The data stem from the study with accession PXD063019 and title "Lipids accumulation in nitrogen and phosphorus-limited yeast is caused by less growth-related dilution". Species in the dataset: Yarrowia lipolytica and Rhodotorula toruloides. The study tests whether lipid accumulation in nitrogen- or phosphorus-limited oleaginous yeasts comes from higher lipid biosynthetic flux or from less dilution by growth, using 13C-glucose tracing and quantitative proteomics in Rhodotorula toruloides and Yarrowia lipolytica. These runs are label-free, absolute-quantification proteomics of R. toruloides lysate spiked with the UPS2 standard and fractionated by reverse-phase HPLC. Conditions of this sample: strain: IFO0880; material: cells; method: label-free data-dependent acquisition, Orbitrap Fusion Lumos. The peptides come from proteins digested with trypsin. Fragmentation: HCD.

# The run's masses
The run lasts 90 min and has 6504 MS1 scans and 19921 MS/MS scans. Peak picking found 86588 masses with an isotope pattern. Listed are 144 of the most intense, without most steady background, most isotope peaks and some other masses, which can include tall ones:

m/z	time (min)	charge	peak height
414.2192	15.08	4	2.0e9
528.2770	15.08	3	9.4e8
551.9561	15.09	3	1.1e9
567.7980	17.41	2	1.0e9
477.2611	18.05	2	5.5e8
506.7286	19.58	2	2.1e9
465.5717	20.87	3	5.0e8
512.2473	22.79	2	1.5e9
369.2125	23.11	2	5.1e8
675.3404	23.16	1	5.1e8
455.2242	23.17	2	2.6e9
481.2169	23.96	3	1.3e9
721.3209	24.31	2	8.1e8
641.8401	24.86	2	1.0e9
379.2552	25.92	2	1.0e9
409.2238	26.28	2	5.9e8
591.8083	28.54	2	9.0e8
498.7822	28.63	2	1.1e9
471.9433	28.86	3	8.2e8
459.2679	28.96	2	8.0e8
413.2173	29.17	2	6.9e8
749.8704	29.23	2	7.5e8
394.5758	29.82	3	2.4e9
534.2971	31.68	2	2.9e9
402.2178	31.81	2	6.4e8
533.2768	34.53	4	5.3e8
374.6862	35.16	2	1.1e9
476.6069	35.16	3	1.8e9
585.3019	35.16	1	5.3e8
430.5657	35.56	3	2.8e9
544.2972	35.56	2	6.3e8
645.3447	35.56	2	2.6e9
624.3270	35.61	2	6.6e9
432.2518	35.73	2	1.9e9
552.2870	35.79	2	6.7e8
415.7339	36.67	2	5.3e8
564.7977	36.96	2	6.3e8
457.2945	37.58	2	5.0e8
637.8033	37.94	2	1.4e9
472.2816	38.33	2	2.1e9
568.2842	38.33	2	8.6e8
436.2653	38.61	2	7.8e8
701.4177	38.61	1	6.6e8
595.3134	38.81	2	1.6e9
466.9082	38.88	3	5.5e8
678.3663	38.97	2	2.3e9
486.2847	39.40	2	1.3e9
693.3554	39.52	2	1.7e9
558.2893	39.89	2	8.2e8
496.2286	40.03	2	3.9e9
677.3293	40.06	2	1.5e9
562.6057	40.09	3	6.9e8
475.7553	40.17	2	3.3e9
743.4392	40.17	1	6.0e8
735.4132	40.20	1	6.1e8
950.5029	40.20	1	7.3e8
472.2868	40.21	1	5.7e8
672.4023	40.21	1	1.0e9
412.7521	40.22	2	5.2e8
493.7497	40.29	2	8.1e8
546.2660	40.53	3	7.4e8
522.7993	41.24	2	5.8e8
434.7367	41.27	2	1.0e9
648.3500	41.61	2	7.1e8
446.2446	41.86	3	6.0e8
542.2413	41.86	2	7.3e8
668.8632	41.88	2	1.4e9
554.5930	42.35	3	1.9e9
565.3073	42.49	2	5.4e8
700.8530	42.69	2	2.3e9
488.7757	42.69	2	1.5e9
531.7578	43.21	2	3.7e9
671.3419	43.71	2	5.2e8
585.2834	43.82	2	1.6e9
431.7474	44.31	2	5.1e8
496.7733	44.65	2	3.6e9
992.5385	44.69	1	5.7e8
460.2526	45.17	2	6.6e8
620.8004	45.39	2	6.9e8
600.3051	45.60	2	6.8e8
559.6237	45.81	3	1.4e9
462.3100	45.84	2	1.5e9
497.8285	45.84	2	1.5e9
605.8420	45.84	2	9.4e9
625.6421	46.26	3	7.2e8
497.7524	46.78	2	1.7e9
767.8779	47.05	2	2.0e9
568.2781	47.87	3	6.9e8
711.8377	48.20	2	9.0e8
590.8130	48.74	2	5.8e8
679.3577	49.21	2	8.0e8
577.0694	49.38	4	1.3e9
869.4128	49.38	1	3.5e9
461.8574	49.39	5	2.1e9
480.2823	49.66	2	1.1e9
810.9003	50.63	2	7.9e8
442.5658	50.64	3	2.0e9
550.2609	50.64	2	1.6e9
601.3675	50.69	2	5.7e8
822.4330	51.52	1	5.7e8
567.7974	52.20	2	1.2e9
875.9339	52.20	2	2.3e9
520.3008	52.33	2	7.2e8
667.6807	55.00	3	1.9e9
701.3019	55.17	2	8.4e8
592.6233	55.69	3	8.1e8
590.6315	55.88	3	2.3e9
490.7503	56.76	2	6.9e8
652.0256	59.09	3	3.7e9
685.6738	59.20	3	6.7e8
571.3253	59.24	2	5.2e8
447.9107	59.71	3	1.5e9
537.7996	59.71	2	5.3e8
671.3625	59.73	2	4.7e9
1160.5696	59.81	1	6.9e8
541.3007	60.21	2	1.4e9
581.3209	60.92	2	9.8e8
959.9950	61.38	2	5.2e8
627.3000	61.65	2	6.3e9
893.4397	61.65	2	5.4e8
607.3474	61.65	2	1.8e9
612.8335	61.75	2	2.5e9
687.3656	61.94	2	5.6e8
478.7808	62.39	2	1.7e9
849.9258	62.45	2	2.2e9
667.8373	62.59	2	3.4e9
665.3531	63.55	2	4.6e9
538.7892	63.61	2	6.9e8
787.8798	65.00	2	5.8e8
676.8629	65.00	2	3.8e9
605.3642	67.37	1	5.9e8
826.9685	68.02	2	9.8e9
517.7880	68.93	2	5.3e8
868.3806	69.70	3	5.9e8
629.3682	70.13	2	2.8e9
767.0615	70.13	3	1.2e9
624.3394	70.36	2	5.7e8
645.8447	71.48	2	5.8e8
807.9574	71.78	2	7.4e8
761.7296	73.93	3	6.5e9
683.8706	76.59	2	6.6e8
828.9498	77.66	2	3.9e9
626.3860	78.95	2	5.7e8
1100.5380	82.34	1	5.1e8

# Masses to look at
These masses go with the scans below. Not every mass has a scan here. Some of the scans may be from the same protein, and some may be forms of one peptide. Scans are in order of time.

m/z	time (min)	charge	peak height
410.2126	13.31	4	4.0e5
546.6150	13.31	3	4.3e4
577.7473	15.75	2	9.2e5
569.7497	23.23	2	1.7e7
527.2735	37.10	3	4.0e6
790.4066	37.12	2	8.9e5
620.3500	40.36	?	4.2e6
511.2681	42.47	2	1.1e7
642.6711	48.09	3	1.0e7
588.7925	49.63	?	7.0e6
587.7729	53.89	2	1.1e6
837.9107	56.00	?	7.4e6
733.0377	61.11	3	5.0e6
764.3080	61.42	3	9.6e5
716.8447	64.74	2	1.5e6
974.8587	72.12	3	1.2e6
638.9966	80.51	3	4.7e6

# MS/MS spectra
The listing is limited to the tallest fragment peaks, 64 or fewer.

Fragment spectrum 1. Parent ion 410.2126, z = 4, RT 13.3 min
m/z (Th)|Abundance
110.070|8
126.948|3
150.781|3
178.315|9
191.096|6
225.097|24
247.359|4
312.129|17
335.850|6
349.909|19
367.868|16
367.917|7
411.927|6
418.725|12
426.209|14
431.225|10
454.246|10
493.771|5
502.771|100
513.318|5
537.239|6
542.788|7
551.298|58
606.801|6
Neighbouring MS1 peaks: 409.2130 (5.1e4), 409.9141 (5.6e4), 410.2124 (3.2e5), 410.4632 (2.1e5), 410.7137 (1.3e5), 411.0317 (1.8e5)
Leading candidate: SHSPQPPAHSPRPSR (confidence 90%)
Protein: BY PROTMAP: gi|472584722|gb|EMS22308.1| ab-hydrolase associated lipase [Rhodosporidium toruloides NP11] gi|647399171|emb|CDR43690.1| RHTO0S08e04478g1_1 [Rhodosporidium toruloides] (FGENESH: predicted gene_5.438, A0A0K3CEP1)
Identified fragments: 418.73 = y7++ | 454.25 = y8++ | 502.77 = y9++ | 551.30 = y10++ | 367.87 = y10+++ | 225.10 = b2 | 312.13 = b3 | 537.24 = b5 | 493.77 = y9-H2O++ | 542.79 = y10-NH3++ | 110.07 = H immonium

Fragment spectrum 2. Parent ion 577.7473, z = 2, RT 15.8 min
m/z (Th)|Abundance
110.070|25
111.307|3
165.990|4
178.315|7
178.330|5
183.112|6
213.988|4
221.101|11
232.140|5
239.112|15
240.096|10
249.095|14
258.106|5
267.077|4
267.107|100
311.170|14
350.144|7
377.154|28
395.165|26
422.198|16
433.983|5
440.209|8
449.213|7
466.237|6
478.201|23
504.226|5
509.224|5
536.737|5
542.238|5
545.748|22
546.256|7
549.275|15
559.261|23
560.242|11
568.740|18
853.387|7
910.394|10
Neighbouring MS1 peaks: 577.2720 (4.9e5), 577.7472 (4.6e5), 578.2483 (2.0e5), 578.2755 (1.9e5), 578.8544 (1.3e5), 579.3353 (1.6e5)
Leading candidate: M(ox)PGGSYAQDGR (confidence 90%)
Protein: Proteophosphoglycan ppg4 (FGENESH: predicted gene_3.559, A0A0K3CC99)
Identified fragments: 232.14 = y2 | 546.26 = y5 | 853.39 = y8 | 910.39 = y9 | 504.23 = y10++ | 545.75 = prec-CH4SO++ | 568.74 = prec-H2O++

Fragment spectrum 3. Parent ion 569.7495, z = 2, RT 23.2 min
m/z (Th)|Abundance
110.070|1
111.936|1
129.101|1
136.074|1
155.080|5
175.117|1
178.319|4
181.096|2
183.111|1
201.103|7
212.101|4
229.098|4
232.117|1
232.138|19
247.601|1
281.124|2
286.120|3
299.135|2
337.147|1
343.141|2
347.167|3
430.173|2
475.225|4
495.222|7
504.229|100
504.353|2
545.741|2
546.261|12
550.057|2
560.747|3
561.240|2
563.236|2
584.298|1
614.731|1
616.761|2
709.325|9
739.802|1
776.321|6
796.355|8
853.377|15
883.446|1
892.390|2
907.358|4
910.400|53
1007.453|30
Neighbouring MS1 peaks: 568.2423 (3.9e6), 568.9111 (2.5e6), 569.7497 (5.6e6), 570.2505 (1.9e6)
Compared with scan 2, the neutral mass is about 16.00 Da lighter. Recurring here: scan 2's y2, y5, y8, y9 and y10++.
Leading candidate: MPGGSYAQDGR (confidence 99%)
Protein: Proteophosphoglycan ppg4 (FGENESH: predicted gene_3.559, A0A0K3CC99)
Identified fragments: 175.12 = y1 | 232.14 = y2 | 347.17 = y3 | 475.23 = y4 | 546.26 = y5 | 709.33 = y6 | 796.36 = y7 | 853.38 = y8 | 910.40 = y9 | 1007.45 = y10 | 504.23 = y10++ | 229.10 = b2 | 286.12 = b3 | 343.14 = b4 | 430.17 = b5 | 907.36 = b9 | 892.39 = y9-H2O | 495.22 = y10-H2O++ | 201.10 = a2 | 560.75 = prec-H2O++ | 561.24 = prec-NH3++ | 155.08 = internal-PG | 212.10 = internal-PGG | 299.14 = internal-PGGS | 136.07 = Y immonium

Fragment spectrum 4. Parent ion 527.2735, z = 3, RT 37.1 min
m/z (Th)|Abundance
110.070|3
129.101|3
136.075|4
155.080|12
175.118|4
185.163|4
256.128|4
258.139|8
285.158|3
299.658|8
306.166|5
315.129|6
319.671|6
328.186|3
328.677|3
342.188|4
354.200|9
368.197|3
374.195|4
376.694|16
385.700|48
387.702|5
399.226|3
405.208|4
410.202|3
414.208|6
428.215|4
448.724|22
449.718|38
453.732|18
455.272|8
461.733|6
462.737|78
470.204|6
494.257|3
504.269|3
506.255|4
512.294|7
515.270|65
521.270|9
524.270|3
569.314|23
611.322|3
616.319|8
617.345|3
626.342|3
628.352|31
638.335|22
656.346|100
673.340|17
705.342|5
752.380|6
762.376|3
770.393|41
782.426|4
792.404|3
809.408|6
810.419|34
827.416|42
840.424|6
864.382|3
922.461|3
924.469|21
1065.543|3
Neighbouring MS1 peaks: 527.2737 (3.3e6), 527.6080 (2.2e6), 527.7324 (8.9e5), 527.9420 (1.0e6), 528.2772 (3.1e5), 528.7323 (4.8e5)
Leading candidate: RGGALGGSPGPGTPGWR (confidence 99%)
Protein: BY PROTMAP: gi|342320351|gb|EGU12292.1| putative Tubulin binding protein [Rhodotorula glutinis ATCC 204091] (FGENESH: predicted gene_18.55, A0A0K3CRB4)
Identified fragments: 175.12 = y1 | 515.27 = y4 | 258.14 = y4++ | 616.32 = y5 | 673.34 = y6 | 770.39 = y7 | 385.70 = y7++ | 827.42 = y8 | 414.21 = y8++ | 924.47 = y9 | 462.74 = y9++ | 506.26 = y10++ | 342.19 = b4 | 455.27 = b5 | 512.29 = b6 | 569.31 = b7 | 285.16 = b7++ | 656.35 = b8 | 328.68 = b8++ | 810.42 = b10 | 1065.54 = b13 | 299.66 = y5-H2O++ | 752.38 = y7-H2O | 376.69 = y7-H2O++ | 809.41 = y8-H2O | 405.21 = y8-H2O++ | 453.73 = y9-H2O++ | 638.34 = b8-H2O | 319.67 = b8-H2O++ | 368.20 = b9-H2O++ | 792.40 = b10-H2O | 524.27 = b13-H2O++ | 628.35 = a8 | 782.43 = a10 | 521.27 = prec-H2O+++ | 155.08 = internal-PG | 256.13 = internal-PGT | 410.20 = internal-PGPGT

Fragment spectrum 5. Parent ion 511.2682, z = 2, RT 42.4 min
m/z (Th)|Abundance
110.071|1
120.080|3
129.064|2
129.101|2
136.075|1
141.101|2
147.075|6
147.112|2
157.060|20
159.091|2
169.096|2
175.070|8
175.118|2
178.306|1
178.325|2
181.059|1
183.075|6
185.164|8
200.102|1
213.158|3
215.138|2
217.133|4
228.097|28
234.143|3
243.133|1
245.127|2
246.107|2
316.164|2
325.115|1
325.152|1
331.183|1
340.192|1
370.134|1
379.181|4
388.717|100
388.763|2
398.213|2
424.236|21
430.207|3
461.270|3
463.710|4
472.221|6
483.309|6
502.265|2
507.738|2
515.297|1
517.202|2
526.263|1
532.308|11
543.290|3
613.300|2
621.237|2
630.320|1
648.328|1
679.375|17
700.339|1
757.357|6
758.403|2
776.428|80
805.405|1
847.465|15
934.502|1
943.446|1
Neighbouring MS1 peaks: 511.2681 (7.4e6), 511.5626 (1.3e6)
Leading candidate: SSAPFANLSK (confidence 99%)
Protein: BY PROTMAP: gi|342320351|gb|EGU12292.1| putative Tubulin binding protein [Rhodotorula glutinis ATCC 204091] (FGENESH: predicted gene_18.55, A0A0K3CRB4)
Identified fragments: 147.11 = y1 | 234.14 = y2 | 461.27 = y4 | 532.31 = y5 | 679.38 = y6 | 340.19 = y6++ | 776.43 = y7 | 388.72 = y7++ | 847.47 = y8 | 424.24 = y8++ | 934.50 = y9 | 175.07 = b2 | 246.11 = b3 | 129.10 = y1-H2O | 331.18 = y6-H2O++ | 157.06 = b2-H2O | 228.10 = b3-H2O | 325.15 = b4-H2O | 472.22 = b5-H2O | 147.08 = a2 | 502.27 = prec-H2O++ | 141.10 = internal-AP-CO | 169.10 = internal-AP | 217.13 = internal-PF-CO | 245.13 = internal-PF | 316.16 = internal-APF | 430.21 = internal-PFAN | 543.29 = internal-PFANL | 630.32 = internal-PFANLS | 120.08 = F immonium

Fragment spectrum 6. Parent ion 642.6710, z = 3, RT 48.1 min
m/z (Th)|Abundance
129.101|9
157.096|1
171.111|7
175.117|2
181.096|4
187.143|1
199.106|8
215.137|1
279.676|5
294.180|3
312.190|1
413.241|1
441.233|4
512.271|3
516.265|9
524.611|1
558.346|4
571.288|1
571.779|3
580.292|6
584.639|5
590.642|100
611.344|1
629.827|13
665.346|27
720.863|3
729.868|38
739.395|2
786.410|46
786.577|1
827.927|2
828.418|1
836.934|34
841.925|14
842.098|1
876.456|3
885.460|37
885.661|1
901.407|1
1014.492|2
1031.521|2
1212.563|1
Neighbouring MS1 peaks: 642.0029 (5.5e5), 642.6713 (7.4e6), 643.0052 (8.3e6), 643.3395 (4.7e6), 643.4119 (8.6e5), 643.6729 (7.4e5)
Leading candidate: GVPTLEAVQPSSSDGGIRR (confidence 99%)
Protein: BY PROTMAP: gi|342320351|gb|EGU12292.1| putative Tubulin binding protein [Rhodotorula glutinis ATCC 204091] (FGENESH: predicted gene_18.55, A0A0K3CRB4)
Identified fragments: 175.12 = y1 | 558.35 = y5 | 279.68 = y5++ | 1031.52 = y10 | 516.27 = y10++ | 580.29 = y11++ | 629.83 = y12++ | 665.35 = y13++ | 729.87 = y14++ | 786.41 = y15++ | 836.93 = y16++ | 885.46 = y17++ | 590.64 = y17+++ | 157.10 = b2 | 876.46 = b18++ | 1014.49 = y10-NH3 | 571.29 = y11-H2O++ | 571.78 = y11-NH3++ | 720.86 = y14-H2O++ | 827.93 = y16-H2O++ | 828.42 = y16-NH3++ | 129.10 = a2 | 171.11 = internal-AV | 181.10 = internal-PT-H2O | 187.14 = internal-TL-CO | 199.11 = internal-PT | 215.14 = internal-TL | 294.18 = internal-PTL-H2O | 312.19 = internal-PTL | 413.24 = internal-LEAV | 441.23 = internal-PTLE | 512.27 = internal-PTLEA

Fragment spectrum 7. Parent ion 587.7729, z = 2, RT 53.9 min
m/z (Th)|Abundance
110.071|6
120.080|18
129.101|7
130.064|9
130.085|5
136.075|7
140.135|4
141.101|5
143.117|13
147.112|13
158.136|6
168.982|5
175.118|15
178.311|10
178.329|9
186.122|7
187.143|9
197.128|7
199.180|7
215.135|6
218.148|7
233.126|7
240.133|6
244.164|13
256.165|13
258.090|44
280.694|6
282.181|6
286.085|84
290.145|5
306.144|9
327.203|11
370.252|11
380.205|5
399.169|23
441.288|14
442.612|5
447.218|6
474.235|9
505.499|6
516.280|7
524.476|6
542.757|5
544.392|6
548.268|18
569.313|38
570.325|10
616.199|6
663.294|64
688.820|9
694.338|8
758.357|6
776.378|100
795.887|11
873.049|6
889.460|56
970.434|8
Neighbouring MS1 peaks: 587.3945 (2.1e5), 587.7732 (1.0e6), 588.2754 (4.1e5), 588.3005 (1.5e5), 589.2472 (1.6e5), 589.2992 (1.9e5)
Leading candidate: GC(nem)ILDTNADK (confidence 98%)
Protein: BY PROTMAP: gi|472584722|gb|EMS22308.1| ab-hydrolase associated lipase [Rhodosporidium toruloides NP11] gi|647399171|emb|CDR43690.1| RHTO0S08e04478g1_1 [Rhodosporidium toruloides] (FGENESH: predicted gene_5.438, A0A0K3CEP1)
Identified fragments: 147.11 = y1 | 447.22 = y4 | 548.27 = y5 | 663.29 = y6 | 776.38 = y7 | 889.46 = y8 | 286.09 = b2 | 399.17 = b3 | 129.10 = y1-H2O | 130.09 = y1-NH3 | 258.09 = a2

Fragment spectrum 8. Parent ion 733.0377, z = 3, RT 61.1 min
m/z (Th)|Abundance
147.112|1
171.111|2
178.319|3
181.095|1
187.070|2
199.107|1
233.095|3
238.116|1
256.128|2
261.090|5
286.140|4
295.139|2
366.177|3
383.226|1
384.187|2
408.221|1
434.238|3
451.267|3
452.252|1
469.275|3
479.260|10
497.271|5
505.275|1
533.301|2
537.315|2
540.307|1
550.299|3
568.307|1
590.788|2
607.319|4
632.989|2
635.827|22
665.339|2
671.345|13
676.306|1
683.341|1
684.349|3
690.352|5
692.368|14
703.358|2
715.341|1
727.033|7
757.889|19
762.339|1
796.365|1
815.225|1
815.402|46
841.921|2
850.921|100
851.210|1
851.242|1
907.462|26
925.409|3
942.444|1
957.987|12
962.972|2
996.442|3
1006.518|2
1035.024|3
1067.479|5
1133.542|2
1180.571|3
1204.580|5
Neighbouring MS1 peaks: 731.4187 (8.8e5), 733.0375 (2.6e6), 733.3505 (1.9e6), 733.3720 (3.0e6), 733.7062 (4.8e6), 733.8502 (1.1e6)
Leading candidate: AGGPTLADMLGGSTTSSRPPRPA (confidence 99%)
Protein: BY PROTMAP: gi|342320351|gb|EGU12292.1| putative Tubulin binding protein [Rhodotorula glutinis ATCC 204091] (FGENESH: predicted gene_18.55, A0A0K3CRB4)
Identified fragments: 537.32 = y5 | 434.24 = y8++ | 607.32 = y12++ | 635.83 = y13++ | 692.37 = y14++ | 757.89 = y15++ | 815.40 = y16++ | 850.92 = y17++ | 907.46 = y18++ | 957.99 = y19++ | 1006.52 = y20++ | 671.35 = y20+++ | 1035.02 = y21++ | 690.35 = y21+++ | 384.19 = b5 | 497.27 = b6 | 568.31 = b7 | 683.34 = b8 | 841.92 = y17-H2O++ | 366.18 = b5-H2O | 479.26 = b6-H2O | 550.30 = b7-H2O | 796.37 = b9-H2O | 469.28 = a6 | 727.03 = prec-H2O+++ | 171.11 = internal-LG | 181.10 = internal-PT-H2O | 187.07 = internal-AD | 199.11 = internal-PT | 238.12 = internal-GPT-H2O | 256.13 = internal-GPT | 383.23 = internal-PTLA

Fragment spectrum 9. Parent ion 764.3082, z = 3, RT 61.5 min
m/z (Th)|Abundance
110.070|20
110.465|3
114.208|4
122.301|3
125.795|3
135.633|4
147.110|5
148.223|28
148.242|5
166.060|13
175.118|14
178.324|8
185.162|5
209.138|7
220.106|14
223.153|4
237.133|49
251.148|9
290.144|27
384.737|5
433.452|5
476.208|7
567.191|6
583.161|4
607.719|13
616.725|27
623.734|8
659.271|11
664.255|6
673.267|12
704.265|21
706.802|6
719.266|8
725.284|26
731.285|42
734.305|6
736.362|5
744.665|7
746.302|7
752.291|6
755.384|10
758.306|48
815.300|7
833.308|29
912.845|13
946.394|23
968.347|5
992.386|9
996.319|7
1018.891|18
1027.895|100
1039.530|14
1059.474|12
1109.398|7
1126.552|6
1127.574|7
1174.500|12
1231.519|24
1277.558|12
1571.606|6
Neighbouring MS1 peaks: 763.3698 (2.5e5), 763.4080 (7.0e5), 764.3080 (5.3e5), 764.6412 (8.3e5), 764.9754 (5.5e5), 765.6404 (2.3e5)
Leading candidate: VHTEC(nem)C(nem)HGDLLEC(nem)ADDR (confidence 99%)
Protein: Albumin (ALB, P02768, Homo sapiens), a common contaminant
Identified fragments: 175.12 = y1 | 290.14 = y2 | 476.21 = y4 | 704.27 = y5 | 833.31 = y6 | 946.39 = y7 | 1059.47 = y8 | 1174.50 = y9 | 1231.52 = y10 | 912.85 = y13++ | 1027.90 = y15++ | 731.29 = y16+++ | 237.13 = b2 | 616.73 = b9++ | 673.27 = b10++ | 815.30 = y6-H2O | 1018.89 = y15-H2O++ | 607.72 = b9-H2O++ | 664.26 = b10-H2O++ | 992.39 = b15-H2O++ | 209.14 = a2 | 758.31 = prec-H2O+++ | 110.07 = H immonium

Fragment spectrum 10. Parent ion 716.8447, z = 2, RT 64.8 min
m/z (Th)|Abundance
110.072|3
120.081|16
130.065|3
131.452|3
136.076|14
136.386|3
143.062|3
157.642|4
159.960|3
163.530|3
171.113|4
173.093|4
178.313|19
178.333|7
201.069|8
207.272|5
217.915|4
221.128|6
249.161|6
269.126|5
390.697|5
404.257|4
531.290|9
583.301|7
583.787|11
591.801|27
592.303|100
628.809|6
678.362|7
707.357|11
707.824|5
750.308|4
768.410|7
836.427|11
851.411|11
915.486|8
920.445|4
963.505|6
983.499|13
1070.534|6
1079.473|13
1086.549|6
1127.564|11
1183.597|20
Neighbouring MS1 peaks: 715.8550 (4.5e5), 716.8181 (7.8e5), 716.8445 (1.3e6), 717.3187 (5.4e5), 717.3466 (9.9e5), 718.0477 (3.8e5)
Leading candidate: SAFGSFGTFPSTAR (confidence 90%)
Protein: BY PROTMAP: gi|472584722|gb|EMS22308.1| ab-hydrolase associated lipase [Rhodosporidium toruloides NP11] gi|647399171|emb|CDR43690.1| RHTO0S08e04478g1_1 [Rhodosporidium toruloides] (FGENESH: predicted gene_5.438, A0A0K3CEP1)
Identified fragments: 531.29 = y5 | 678.36 = y6 | 836.43 = y8 | 983.50 = y9 | 1070.53 = y10 | 1127.56 = y11 | 628.81 = y12-H2O++ | 120.08 = F immonium

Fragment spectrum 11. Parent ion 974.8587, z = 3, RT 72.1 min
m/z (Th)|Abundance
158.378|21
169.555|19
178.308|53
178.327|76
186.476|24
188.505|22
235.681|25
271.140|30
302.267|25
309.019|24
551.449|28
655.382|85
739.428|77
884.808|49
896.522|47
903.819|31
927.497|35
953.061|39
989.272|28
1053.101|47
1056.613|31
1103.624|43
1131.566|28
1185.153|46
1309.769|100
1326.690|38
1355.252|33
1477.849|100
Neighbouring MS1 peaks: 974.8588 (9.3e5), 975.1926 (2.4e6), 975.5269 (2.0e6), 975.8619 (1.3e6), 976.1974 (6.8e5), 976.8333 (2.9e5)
Leading candidate: AAAGPGEYTSILVSQPAPGVSQITLNRPK (confidence 90%)
Protein: Probable enoyl-CoA hydratase, mitochondrial (FGENESH: predicted gene_6.291, A0A0K3CEY6)
Identified fragments: 1056.61 = y9 | 1309.77 = y12 | 655.38 = y12++ | 1477.85 = y14 | 739.43 = y14++ | 896.52 = y17++ | 953.06 = y18++ | 1053.10 = y20++ | 1103.62 = y21++ | 1185.15 = y22++ | 1355.25 = y26++ | 903.82 = y26+++ | 927.50 = y27+++ | 271.14 = b4 | 1131.57 = b12

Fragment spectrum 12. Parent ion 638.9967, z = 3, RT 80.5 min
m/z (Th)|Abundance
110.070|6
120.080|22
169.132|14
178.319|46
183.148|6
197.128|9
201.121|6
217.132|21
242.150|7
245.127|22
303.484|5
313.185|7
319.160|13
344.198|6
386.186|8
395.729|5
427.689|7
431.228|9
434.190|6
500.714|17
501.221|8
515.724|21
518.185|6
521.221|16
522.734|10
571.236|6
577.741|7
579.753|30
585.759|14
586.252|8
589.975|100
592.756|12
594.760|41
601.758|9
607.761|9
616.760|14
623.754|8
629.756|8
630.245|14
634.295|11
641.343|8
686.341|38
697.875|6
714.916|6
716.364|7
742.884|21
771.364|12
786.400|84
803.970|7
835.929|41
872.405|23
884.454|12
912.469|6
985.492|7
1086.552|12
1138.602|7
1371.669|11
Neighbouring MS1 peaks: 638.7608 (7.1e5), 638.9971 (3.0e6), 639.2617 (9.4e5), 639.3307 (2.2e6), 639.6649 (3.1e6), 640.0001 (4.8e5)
Leading candidate: unknown

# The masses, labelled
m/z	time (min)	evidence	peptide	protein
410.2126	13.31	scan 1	SHSPQPPAHSPRPSR	BY PROTMAP: gi|472584722|gb|EMS22308.1| ab-hydrolase associated lipase [Rhodosporidium toruloides NP11] gi|647399171|emb|CDR43690.1| RHTO0S08e04478g1_1 [Rhodosporidium toruloides] (A0A0K3CEP1)
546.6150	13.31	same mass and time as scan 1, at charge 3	SHSPQPPAHSPRPSR	BY PROTMAP: gi|472584722|gb|EMS22308.1| ab-hydrolase associated lipase [Rhodosporidium toruloides NP11] gi|647399171|emb|CDR43690.1| RHTO0S08e04478g1_1 [Rhodosporidium toruloides] (A0A0K3CEP1)
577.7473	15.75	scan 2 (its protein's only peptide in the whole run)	M(ox)PGGSYAQDGR	Proteophosphoglycan ppg4 (A0A0K3CC99) (rests on one peptide)
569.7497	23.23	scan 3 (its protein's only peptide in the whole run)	MPGGSYAQDGR	Proteophosphoglycan ppg4 (A0A0K3CC99) (rests on one peptide)
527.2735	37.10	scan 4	RGGALGGSPGPGTPGWR	BY PROTMAP: gi|342320351|gb|EGU12292.1| putative Tubulin binding protein [Rhodotorula glutinis ATCC 204091] (A0A0K3CRB4)
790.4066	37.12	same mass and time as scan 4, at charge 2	RGGALGGSPGPGTPGWR	BY PROTMAP: gi|342320351|gb|EGU12292.1| putative Tubulin binding protein [Rhodotorula glutinis ATCC 204091] (A0A0K3CRB4)
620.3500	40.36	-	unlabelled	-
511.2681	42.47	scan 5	SSAPFANLSK	BY PROTMAP: gi|342320351|gb|EGU12292.1| putative Tubulin binding protein [Rhodotorula glutinis ATCC 204091] (A0A0K3CRB4)
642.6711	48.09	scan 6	GVPTLEAVQPSSSDGGIRR	BY PROTMAP: gi|342320351|gb|EGU12292.1| putative Tubulin binding protein [Rhodotorula glutinis ATCC 204091] (A0A0K3CRB4)
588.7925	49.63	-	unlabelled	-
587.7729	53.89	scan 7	GC(nem)ILDTNADK	BY PROTMAP: gi|472584722|gb|EMS22308.1| ab-hydrolase associated lipase [Rhodosporidium toruloides NP11] gi|647399171|emb|CDR43690.1| RHTO0S08e04478g1_1 [Rhodosporidium toruloides] (A0A0K3CEP1)
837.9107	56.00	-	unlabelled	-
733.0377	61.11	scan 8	AGGPTLADMLGGSTTSSRPPRPA	BY PROTMAP: gi|342320351|gb|EGU12292.1| putative Tubulin binding protein [Rhodotorula glutinis ATCC 204091] (A0A0K3CRB4)
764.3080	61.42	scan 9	VHTEC(nem)C(nem)HGDLLEC(nem)ADDR	ALB of Homo sapiens, a contaminant
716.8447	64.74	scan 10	SAFGSFGTFPSTAR	BY PROTMAP: gi|472584722|gb|EMS22308.1| ab-hydrolase associated lipase [Rhodosporidium toruloides NP11] gi|647399171|emb|CDR43690.1| RHTO0S08e04478g1_1 [Rhodosporidium toruloides] (A0A0K3CEP1)
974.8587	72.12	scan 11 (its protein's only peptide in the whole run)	AAAGPGEYTSILVSQPAPGVSQITLNRPK	Probable enoyl-CoA hydratase, mitochondrial (A0A0K3CEY6) (rests on one peptide)
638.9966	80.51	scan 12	unlabelled	-

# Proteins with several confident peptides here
- Scans 1, 7 and 10: 3 peptides of BY PROTMAP: gi|472584722|gb|EMS22308.1| ab-hydrolase associated lipase [Rhodosporidium toruloides NP11] gi|647399171|emb|CDR43690.1| RHTO0S08e04478g1_1 [Rhodosporidium toruloides] (FGENESH: predicted gene_5.438, A0A0K3CEP1). These scans cover residues 271-284, 644-653 and 737-751 of its 796 residues.
- Scans 4, 5, 6 and 8: 4 peptides of BY PROTMAP: gi|342320351|gb|EGU12292.1| putative Tubulin binding protein [Rhodotorula glutinis ATCC 204091] (FGENESH: predicted gene_18.55, A0A0K3CRB4). These scans cover residues 288-306, 541-557, 874-896 and 1653-1662 of its 2701 residues.